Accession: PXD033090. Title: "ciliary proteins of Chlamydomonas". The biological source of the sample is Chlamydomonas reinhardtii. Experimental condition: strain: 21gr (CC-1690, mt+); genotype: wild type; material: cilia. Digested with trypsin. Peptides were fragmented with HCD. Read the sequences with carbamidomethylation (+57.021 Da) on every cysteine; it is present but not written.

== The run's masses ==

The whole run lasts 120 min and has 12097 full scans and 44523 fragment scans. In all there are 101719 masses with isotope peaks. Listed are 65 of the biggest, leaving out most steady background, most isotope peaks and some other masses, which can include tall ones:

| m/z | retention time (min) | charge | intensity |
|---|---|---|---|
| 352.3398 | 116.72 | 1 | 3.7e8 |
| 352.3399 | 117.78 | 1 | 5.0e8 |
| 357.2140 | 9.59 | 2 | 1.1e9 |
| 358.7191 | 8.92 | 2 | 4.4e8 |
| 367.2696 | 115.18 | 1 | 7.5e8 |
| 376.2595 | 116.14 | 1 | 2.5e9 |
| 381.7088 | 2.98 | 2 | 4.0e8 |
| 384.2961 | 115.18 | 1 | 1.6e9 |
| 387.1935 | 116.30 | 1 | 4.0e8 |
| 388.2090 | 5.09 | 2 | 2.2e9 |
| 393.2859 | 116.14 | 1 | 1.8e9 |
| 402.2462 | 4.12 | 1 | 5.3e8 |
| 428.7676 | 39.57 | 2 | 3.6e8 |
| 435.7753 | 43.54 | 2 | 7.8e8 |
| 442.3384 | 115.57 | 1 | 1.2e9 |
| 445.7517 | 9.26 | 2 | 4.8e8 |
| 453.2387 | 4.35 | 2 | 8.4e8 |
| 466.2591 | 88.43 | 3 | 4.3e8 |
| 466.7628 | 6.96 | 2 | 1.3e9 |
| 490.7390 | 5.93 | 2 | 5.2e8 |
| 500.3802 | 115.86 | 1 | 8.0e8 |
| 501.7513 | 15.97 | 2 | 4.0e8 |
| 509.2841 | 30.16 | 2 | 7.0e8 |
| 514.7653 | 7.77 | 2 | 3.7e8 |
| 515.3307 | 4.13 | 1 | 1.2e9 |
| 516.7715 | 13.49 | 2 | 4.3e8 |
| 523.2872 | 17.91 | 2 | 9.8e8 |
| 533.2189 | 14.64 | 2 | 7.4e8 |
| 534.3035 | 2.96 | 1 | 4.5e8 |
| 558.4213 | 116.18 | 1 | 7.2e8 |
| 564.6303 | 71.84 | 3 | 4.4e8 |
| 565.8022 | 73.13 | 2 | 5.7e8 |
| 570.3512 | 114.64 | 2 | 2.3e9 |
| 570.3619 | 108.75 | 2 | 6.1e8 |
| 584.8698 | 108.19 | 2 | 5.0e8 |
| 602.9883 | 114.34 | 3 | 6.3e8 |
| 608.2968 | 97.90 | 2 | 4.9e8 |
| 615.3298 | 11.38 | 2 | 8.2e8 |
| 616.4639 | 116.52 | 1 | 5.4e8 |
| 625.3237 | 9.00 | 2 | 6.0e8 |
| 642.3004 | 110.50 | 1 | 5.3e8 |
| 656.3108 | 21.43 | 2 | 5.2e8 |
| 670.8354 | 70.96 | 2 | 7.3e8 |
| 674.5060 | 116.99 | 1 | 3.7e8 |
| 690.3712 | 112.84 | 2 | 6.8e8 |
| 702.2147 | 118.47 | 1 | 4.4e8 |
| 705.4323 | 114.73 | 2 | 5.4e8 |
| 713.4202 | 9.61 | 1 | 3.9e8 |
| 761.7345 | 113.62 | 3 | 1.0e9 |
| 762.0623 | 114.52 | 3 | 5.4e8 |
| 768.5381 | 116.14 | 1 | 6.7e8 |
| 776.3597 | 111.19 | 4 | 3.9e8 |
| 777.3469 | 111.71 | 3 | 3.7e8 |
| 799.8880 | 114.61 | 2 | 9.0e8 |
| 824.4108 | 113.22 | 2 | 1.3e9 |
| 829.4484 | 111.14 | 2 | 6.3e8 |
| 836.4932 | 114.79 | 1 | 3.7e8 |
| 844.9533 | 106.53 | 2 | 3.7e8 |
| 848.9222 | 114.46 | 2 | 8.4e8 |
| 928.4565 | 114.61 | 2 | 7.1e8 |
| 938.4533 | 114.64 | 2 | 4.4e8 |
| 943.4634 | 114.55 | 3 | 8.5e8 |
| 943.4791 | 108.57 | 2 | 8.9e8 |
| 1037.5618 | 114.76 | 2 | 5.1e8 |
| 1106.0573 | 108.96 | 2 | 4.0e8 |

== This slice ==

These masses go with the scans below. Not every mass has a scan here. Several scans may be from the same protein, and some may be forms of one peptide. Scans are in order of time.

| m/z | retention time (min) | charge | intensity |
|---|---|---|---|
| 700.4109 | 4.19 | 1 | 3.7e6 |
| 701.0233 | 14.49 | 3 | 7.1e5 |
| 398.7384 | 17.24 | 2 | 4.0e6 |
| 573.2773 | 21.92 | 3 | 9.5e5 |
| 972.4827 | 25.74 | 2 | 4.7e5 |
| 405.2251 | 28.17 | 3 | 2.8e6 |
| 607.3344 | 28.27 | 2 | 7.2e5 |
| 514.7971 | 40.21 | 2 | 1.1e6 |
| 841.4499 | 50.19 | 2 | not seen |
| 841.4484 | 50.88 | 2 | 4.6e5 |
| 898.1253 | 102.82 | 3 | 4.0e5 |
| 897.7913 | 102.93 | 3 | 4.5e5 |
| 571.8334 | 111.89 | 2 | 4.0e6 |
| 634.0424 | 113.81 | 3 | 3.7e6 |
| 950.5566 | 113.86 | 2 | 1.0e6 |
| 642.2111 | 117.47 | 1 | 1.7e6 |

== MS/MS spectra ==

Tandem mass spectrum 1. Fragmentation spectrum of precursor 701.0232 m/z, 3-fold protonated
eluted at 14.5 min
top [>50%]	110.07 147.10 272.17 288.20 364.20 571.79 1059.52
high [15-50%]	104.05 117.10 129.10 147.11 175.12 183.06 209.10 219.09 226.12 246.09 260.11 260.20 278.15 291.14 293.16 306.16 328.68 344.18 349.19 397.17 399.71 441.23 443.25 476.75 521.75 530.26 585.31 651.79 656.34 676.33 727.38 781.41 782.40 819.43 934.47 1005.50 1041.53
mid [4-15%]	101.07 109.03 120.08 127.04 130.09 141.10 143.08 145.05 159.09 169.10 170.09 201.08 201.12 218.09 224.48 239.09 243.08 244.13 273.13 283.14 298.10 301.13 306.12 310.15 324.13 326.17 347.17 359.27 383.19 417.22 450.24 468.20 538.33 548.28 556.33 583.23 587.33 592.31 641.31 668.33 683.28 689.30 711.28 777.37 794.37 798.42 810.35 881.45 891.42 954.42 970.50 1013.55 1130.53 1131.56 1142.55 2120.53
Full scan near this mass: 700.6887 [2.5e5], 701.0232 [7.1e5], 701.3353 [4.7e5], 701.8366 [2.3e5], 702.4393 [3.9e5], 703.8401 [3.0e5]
Peak assignments:
175.12  y1 +R
548.28  y5
676.33  y7 +GA
777.37  y8 +T
891.42  y9 +N
1059.52  y11 +PA
530.26  y11++
585.31  b7
293.16  b7++
656.34  b8 +A
328.68  b8++
727.38  b9 +A
364.20  b9++
798.42  b10 +A
399.71  b10++
450.24  b11++ +T
970.50  b12 +A
1041.53  b13 +A
521.75  y11-NH3++
881.45  b11-H2O
441.23  b11-H2O++
476.75  b12-H2O++
1013.55  a13
226.12  internal AAT-H2O
244.13  internal AAT
283.14  internal PAN
101.07  immonium Q
Leading candidate: RGSAAAAAAATAAPANTGASASQR isolated at M+1 (firm, 99%)
Source protein: Uncharacterized protein (CHLRE_04g215250v5, A0A2K3DTS5)

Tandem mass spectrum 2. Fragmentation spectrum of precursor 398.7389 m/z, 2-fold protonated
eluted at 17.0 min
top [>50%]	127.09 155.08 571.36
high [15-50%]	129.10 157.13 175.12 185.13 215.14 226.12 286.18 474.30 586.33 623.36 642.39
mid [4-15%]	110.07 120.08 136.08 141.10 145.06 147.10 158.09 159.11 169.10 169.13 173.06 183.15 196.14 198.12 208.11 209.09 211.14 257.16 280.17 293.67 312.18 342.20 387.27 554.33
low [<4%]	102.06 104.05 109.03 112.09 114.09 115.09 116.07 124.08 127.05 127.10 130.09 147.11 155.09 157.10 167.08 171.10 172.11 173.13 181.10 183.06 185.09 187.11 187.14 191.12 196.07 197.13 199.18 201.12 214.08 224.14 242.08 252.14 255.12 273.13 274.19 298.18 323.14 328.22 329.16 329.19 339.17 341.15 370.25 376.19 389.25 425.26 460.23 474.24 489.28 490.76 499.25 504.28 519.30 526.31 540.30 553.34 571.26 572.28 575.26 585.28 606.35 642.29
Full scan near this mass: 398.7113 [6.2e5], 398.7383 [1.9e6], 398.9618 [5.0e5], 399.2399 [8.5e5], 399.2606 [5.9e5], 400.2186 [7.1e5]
Peak assignments:
175.12  y1 +R
274.19  y2 +V
387.27  y3 +L
474.30  y4 +S
571.36  y5 +P
286.18  y5++
642.39  y6 +A
155.08  b2 +GP
226.12  b3 +A
158.09  y1-NH3
257.16  y2-NH3
370.25  y3-NH3
553.34  y5-H2O
554.33  y5-NH3
208.11  b3-H2O
127.09  a2
198.12  a3
141.10  internal PA-CO
157.10  internal PS-CO
167.08  internal PS-H2O
169.10  internal PA
173.13  internal SL-CO
185.09  internal PS
201.12  internal SL
280.17  internal PSL-H2O
298.18  internal PSL
112.09  immonium R-NH3
Leading candidate: GPAPSLVR (firm, 99%)
Source protein: Uncharacterized protein (CHLRE_04g215250v5, A0A2K3DTS5)

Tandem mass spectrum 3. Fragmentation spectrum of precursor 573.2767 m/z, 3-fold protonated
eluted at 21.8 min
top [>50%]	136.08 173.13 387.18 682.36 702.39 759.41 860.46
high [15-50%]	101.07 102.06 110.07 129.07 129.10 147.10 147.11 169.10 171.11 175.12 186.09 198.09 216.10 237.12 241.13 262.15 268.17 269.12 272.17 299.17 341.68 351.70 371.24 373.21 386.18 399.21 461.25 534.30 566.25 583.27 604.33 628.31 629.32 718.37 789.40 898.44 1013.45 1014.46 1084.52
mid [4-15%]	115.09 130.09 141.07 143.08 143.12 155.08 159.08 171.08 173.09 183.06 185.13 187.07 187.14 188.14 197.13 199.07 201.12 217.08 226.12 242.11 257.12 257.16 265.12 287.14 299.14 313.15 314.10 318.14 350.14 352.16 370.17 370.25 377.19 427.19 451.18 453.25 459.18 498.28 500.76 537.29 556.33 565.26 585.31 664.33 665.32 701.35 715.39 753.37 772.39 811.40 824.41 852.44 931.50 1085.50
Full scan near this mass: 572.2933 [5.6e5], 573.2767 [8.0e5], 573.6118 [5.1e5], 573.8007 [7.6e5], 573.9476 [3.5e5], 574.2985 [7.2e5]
Peak assignments:
175.12  y1 +R
262.15  y2 +S
399.21  y3 +H
498.28  y4 +V
585.31  y5 +S
682.36  y6 +P
341.68  y6++
811.40  y7 +E
898.44  y8 +S
1013.45  y9 +D
1084.52  y10 +A
171.11  b2 +LG
299.17  b3 +Q
241.13  y4-NH3++
453.25  b5-H2O
143.12  a2
257.12  internal GQA
350.14  internal YAD
451.18  internal TYAD
101.07  immonium Q
102.06  immonium E
110.07  immonium H
136.08  immonium Y
1014.46  y9 M+1
Leading candidate: LGQATYADSEPSVHSR (firm, 99%)
Source protein: Uncharacterized protein (CHLRE_04g215250v5, A0A2K3DTS5)

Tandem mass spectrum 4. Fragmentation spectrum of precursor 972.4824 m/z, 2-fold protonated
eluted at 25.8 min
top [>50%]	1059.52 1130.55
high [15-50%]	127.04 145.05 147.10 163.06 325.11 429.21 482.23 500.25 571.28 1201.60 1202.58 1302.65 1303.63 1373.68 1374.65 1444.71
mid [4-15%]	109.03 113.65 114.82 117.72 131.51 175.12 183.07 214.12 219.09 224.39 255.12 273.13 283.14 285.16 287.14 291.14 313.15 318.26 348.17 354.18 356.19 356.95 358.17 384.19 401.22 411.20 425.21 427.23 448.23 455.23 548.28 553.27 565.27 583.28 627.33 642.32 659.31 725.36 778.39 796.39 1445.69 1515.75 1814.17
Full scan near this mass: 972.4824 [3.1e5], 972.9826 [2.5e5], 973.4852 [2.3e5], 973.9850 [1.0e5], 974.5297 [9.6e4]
Peak assignments:
175.12  y1 +R
548.28  y5
1059.52  y11
1130.55  y12 +A
1201.60  y13 +A
1302.65  y14 +T
1373.68  y15 +A
1444.71  y16 +A
1515.75  y17 +A
287.14  b4
358.17  b5 +A
429.21  b6 +A
500.25  b7 +A
571.28  b8 +A
642.32  b9 +A
659.31  y7-NH3
411.20  b6-H2O
482.23  b7-H2O
553.27  b8-H2O
725.36  b10-H2O
796.39  b11-H2O
214.12  internal AAA
283.14  internal PAN
285.16  internal AAAA
354.18  internal APAN
384.19  internal PANT
Leading candidate: GSAAAAAAATAAPANTGASASQR (firm, 99%)
Source protein: Uncharacterized protein (CHLRE_04g215250v5, A0A2K3DTS5)

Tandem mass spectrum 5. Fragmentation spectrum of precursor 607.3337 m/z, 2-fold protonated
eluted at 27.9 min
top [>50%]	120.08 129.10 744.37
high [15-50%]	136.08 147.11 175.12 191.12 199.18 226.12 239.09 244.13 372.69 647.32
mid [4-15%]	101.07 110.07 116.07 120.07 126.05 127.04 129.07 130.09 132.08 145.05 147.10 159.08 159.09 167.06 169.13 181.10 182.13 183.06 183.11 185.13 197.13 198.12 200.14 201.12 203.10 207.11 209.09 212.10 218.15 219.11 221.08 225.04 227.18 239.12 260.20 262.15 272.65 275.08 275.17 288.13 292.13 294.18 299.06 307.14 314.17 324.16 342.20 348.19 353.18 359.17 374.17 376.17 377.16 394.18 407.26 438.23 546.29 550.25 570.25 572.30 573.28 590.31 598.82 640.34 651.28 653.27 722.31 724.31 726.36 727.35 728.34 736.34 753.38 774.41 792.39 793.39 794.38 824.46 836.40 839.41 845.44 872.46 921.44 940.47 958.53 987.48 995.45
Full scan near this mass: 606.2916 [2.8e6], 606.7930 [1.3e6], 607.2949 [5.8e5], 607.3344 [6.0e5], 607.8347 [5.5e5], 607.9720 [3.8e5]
Peak assignments:
175.12  y1 +R
550.25  y4 +PYD
647.32  y5 +P
324.16  y5++
744.37  y6 +P
372.69  y6++
872.46  y7 +K
987.48  y8 +D
227.18  b2 +LL
342.20  b3 +D
726.36  y6-H2O
727.35  y6-NH3
275.17  b5-H2O++
199.18  a2
598.82  precursor-NH3++
570.25  internal PPPYD
136.08  immonium Y
Leading candidate: LLDKPPPYDR (firm, 99%)
Source protein: Uncharacterized protein (CHLRE_04g215250v5, A0A2K3DTS5)
Probable co-eluting peptide: QQHPVYQTSNSIYGAK (3+, m/z 607.64): y1 147.11, y2 218.15, b3 394.18, y4 438.23, b5 590.31, y9 940.47

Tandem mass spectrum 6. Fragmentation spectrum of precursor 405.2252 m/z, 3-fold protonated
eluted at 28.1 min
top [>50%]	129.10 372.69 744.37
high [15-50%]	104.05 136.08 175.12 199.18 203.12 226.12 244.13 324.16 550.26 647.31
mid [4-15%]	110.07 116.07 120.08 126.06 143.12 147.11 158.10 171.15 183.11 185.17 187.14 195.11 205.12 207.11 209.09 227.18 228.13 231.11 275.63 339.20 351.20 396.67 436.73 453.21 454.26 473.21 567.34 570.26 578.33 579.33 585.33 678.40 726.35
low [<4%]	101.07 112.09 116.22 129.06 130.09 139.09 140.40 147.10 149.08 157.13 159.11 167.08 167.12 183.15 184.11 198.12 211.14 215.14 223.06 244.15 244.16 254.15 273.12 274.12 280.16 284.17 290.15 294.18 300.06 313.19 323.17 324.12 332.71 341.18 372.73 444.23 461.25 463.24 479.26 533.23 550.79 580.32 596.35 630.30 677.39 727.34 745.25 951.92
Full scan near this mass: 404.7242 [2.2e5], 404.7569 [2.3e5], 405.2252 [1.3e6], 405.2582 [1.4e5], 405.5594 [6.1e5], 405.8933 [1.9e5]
The same neutral mass as scan 5, at another charge and at about the same time. Recurring here: scan 5's b2, y1, y4, y5, y5++, y6 and y6++.
Peak assignments:
175.12  y1 +R
290.15  y2 +D
453.21  y3 +Y
550.26  y4 +P
275.63  y4++
647.31  y5 +P
324.16  y5++
744.37  y6 +P
372.69  y6++
436.73  y7++ +K
550.79  y9++ +LD
227.18  b2 +LL
332.71  b6++
273.12  y2-NH3
533.23  y4-NH3
726.35  y6-H2O
727.34  y6-NH3
199.18  a2
167.12  internal PP-CO
195.11  internal PP
244.13  internal DK
341.18  internal DKP
454.26  internal LDKP
570.26  internal PPPYD
112.09  immonium R-NH3
136.08  immonium Y
Leading candidate: LLDKPPPYDR (firm, 99%)
Source protein: Uncharacterized protein (CHLRE_04g215250v5, A0A2K3DTS5)

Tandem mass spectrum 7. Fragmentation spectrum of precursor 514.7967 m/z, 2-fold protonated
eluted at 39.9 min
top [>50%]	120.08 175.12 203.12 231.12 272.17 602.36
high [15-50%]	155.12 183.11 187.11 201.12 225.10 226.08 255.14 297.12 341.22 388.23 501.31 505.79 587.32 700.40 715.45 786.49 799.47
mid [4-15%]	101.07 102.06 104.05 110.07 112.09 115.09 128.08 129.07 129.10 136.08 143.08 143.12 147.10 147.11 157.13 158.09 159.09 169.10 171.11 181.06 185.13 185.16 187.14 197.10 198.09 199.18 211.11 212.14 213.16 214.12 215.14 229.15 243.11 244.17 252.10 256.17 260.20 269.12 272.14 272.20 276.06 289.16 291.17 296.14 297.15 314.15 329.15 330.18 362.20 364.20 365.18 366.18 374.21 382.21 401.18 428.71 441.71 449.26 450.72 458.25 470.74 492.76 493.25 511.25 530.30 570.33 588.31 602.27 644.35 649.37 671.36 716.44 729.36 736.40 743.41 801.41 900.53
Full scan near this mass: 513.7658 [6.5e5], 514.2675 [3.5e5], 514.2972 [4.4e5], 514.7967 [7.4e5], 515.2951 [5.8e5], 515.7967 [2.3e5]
Peak assignments:
175.12  y1 +R
289.16  y2 +N
388.23  y3 +V
501.31  y4 +L
602.36  y5 +T
715.45  y6 +L
786.49  y7 +A
900.53  y8 +N
243.11  b2 +QN
314.15  b3 +A
158.09  y1-NH3
225.10  b2-H2O
226.08  b2-NH3
296.14  b3-H2O
297.12  b3-NH3
511.25  b5-NH3
101.07  a1
505.79  precursor-H2O++
112.09  immonium R-NH3
Leading candidate: QNALTLVNR (firm, 99%)
Source protein: Uncharacterized protein (CHLRE_04g215250v5, A0A2K3DTS5)

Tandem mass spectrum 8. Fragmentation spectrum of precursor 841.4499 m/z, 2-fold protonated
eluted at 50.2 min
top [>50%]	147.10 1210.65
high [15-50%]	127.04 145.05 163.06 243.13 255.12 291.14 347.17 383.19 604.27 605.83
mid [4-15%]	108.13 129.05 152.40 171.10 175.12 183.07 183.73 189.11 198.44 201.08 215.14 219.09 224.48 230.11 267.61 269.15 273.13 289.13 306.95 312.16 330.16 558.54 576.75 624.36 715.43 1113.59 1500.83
Peak assignments:
175.12  y1 +R
624.36  y6
1113.59  y11
1210.65  y12 +P
605.83  y12++
243.13  b2 +LE
330.16  b3 +S
312.16  b3-H2O
383.19  b4-H2O
215.14  a2
230.11  internal SAA
Leading candidate: LESAAPSTTSLHGAALR (good, 90%)
Source protein: Uncharacterized protein (CHLRE_04g215250v5, A0A2K3DTS5)

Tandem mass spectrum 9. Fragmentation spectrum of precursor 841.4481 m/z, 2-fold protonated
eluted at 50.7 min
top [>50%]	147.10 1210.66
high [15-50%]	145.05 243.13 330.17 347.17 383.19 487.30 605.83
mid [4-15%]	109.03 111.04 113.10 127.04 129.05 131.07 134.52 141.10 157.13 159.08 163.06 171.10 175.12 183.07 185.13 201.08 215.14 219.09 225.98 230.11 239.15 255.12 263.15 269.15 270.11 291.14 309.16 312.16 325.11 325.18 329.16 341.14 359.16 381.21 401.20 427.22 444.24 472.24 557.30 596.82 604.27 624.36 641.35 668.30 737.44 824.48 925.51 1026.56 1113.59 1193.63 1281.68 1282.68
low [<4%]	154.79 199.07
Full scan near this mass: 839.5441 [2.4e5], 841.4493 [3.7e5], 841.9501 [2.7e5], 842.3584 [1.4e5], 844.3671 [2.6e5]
Same precursor as scan 8. Shared peaks include that scan's b2, b3, y1, y6, y11, y12 and y12++.
Peak assignments:
175.12  y1 +R
487.30  y5
624.36  y6 +H
737.44  y7 +L
824.48  y8 +S
925.51  y9 +T
1026.56  y10 +T
1113.59  y11 +S
557.30  y11++
1210.66  y12 +P
605.83  y12++
1281.68  y13 +A
641.35  y13++
243.13  b2 +LE
330.17  b3 +S
401.20  b4 +A
472.24  b5 +A
1193.63  y12-NH3
596.82  y12-H2O++
312.16  b3-H2O
383.19  b4-H2O
215.14  a2
444.24  a5
157.13  internal AL-CO
159.08  internal SA
185.13  internal AL
230.11  internal SAA
359.16  internal ESAA
1282.68  y13 M+1
Leading candidate: LESAAPSTTSLHGAALR (firm, 99%)
Source protein: Uncharacterized protein (CHLRE_04g215250v5, A0A2K3DTS5)

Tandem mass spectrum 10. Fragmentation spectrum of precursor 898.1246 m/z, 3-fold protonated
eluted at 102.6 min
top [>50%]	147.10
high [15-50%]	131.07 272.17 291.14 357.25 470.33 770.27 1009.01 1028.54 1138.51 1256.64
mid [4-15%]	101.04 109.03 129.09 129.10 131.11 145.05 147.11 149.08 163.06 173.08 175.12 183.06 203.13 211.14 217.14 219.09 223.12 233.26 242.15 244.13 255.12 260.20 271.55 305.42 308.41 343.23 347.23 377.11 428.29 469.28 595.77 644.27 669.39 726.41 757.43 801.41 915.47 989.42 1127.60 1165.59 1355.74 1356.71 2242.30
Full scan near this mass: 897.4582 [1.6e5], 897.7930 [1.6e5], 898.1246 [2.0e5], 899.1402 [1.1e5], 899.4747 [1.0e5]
Peak assignments:
147.11  y1 +K
260.20  y2 +L
357.25  y3 +P
428.29  y4 +A
726.41  y8
242.15  b3 +LAG
669.39  b8
129.10  y1-H2O
Leading candidate: LAGLAGVSPSAGPASGGGGGGGGGGGTGPGSAPLK isolated at M+2 (tentative, 60%)
Source protein: Uncharacterized protein (CHLRE_04g215250v5, A0A2K3DTS5), if the peptide is right

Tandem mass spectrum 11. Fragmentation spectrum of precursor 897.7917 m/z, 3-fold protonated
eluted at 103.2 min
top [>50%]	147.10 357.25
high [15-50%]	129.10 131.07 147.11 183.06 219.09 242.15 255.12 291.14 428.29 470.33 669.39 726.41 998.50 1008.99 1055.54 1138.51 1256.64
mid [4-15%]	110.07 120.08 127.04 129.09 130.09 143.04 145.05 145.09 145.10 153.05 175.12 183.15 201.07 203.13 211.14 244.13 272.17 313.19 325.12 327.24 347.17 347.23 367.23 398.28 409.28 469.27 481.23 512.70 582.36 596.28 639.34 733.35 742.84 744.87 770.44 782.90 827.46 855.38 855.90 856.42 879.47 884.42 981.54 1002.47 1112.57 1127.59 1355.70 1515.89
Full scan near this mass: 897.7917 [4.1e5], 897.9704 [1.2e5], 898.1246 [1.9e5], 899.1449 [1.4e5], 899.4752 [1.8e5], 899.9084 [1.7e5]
Peak assignments:
147.11  y1 +K
357.25  y3 +PL
428.29  y4 +A
726.41  y8
827.46  y9 +T
1055.54  y13
1112.57  y14 +G
242.15  b3 +LAG
582.36  b7
669.39  b8 +S
981.54  b12
129.10  y1-H2O
130.09  y1-NH3
1002.47  y27-H2O++
244.13  internal GVS
313.19  internal AGLA
Leading candidate: LAGLAGVSPSAGPASGGGGGGGGGGGTGPGSAPLK isolated at M+1 (good, 90%)
Source protein: Uncharacterized protein (CHLRE_04g215250v5, A0A2K3DTS5)

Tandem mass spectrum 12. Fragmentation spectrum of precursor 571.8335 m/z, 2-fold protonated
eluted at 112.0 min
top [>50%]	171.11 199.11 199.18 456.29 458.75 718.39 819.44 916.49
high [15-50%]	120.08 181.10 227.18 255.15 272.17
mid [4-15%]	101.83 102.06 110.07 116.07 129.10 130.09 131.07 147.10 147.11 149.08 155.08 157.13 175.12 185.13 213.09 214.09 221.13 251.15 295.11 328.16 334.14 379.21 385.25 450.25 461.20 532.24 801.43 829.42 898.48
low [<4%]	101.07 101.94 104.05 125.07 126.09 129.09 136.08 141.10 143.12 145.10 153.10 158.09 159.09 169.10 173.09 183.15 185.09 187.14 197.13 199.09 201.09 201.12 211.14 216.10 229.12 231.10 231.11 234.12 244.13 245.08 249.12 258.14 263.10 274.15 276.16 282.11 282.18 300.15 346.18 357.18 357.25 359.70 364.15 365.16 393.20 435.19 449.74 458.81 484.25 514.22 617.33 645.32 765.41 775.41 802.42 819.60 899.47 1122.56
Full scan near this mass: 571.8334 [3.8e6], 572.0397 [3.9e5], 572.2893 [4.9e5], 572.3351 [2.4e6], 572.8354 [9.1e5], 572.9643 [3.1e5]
Peak assignments:
175.12  y1 +R
272.17  y2 +P
385.25  y3 +L
456.29  y4 +A
718.39  y6 +FD
359.70  y6++
819.44  y7 +T
916.49  y8 +P
458.75  y8++
227.18  b2 +LL
158.09  y1-NH3
255.15  y2-NH3
801.43  y7-H2O
898.48  y8-H2O
899.47  y8-NH3
449.74  y8-H2O++
199.18  a2
157.13  internal AL-CO
171.11  internal PT-CO
181.10  internal PT-H2O
183.15  internal LP-CO
185.13  internal AL
199.11  internal PT
211.14  internal LP
221.13  internal TF-CO
231.11  internal TF-H2O
249.12  internal TF
263.10  internal FD
300.15  internal DAL
328.16  internal PTF-H2O
334.14  internal FDA
346.18  internal PTF
364.15  internal TFD
435.19  internal TFDA
461.20  internal PTFD
532.24  internal PTFDA
645.32  internal PTFDAL
120.08  immonium F
Leading candidate: LLPTFDALPR (firm, 99%)
Source protein: Uncharacterized protein (CHLRE_04g215250v5, A0A2K3DTS5)

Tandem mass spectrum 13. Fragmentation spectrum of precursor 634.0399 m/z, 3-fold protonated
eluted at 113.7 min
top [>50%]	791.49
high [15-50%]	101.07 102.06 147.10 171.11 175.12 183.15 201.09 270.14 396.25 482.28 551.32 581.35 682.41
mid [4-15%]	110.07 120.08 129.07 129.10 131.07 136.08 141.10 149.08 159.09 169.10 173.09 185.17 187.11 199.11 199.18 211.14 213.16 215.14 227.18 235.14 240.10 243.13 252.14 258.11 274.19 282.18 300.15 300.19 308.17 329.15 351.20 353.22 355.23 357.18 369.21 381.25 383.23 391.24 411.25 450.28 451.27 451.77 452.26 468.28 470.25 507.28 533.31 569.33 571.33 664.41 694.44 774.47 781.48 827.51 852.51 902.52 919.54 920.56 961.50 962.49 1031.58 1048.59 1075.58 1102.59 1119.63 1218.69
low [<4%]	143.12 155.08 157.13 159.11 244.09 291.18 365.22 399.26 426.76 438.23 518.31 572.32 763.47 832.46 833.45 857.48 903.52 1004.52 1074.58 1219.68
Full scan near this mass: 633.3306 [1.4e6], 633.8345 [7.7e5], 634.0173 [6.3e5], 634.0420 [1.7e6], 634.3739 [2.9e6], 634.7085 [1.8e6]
Peak assignments:
175.12  y1 +R
274.19  y2 +V
411.25  y3 +H
482.28  y4 +A
581.35  y5 +V
291.18  y5++
694.44  y6 +L
791.49  y7 +P
396.25  y7++
919.54  y8 +Q
1048.59  y9 +E
1119.63  y10 +A
1218.69  y11 +V
199.11  b2 +TP
270.14  b3 +A
383.23  b4 +L
569.33  b6 +SV
682.41  b7 +I
781.48  b8 +V
852.51  b9 +A
774.47  y7-NH3
902.52  y8-NH3
451.77  y8-NH3++
1102.59  y10-NH3
252.14  b3-H2O
365.22  b4-H2O
551.32  b6-H2O
664.41  b7-H2O
763.47  b8-H2O
171.11  a2
355.23  a4
141.10  internal PA-CO
159.11  internal SV-CO
169.10  internal PA
173.09  internal AE-CO
183.15  internal PL-CO
185.17  internal VI-CO
187.11  internal SV
201.09  internal AE
211.14  internal PL
213.16  internal VI
240.10  internal EQ-H2O
258.11  internal EQ
282.18  internal PAL
300.15  internal VAE
300.19  internal LSV
308.17  internal VAH
329.15  internal AEQ
369.21  internal PALS
381.25  internal PLVA
399.26  internal SVIV
468.28  internal PALSV
518.31  internal PLVAH
101.07  immonium Q
102.06  immonium E
110.07  immonium H
Leading candidate: TPALSVIVAEQPLVAHVR (firm, 99%)
Source protein: Uncharacterized protein (CHLRE_04g215250v5, A0A2K3DTS5)

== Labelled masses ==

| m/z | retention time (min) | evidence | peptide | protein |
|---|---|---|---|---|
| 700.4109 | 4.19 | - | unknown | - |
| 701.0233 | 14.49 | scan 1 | RGSAAAAAAATAAPANTGASASQR isolated at M+1 | Uncharacterized protein (A0A2K3DTS5) |
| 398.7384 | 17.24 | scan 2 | GPAPSLVR | Uncharacterized protein (A0A2K3DTS5) |
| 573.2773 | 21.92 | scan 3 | LGQATYADSEPSVHSR | Uncharacterized protein (A0A2K3DTS5) |
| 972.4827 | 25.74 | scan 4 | GSAAAAAAATAAPANTGASASQR | Uncharacterized protein (A0A2K3DTS5) |
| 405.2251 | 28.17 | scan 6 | LLDKPPPYDR | Uncharacterized protein (A0A2K3DTS5) |
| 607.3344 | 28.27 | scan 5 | LLDKPPPYDR | Uncharacterized protein (A0A2K3DTS5) |
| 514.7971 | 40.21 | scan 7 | QNALTLVNR | Uncharacterized protein (A0A2K3DTS5) |
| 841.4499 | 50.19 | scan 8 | LESAAPSTTSLHGAALR | Uncharacterized protein (A0A2K3DTS5) |
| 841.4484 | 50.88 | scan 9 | LESAAPSTTSLHGAALR | Uncharacterized protein (A0A2K3DTS5) |
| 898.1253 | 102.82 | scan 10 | LAGLAGVSPSAGPASGGGGGGGGGGGTGPGSAPLK isolated at M+2 (uncertain) | Uncharacterized protein (A0A2K3DTS5), if the peptide is right |
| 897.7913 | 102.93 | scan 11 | LAGLAGVSPSAGPASGGGGGGGGGGGTGPGSAPLK isolated at M+1 | Uncharacterized protein (A0A2K3DTS5) |
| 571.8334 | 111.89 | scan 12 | LLPTFDALPR | Uncharacterized protein (A0A2K3DTS5) |
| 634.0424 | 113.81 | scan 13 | TPALSVIVAEQPLVAHVR | Uncharacterized protein (A0A2K3DTS5) |
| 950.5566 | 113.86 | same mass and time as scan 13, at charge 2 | TPALSVIVAEQPLVAHVR | Uncharacterized protein (A0A2K3DTS5) |
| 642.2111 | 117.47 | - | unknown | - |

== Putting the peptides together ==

- Scans 1, 2, 3, 4, 5, 6, 7, 8, 9, 11, 12 and 13: 10 peptides of Uncharacterized protein (CHLRE_04g215250v5, A0A2K3DTS5). These scans cover residues 66-74, 160-177, 256-265, 400-416, 435-469, 473-488, 738-745, 1017-1026 and 1041-1064 of its 2462 residues. Scan 10 may belong here too.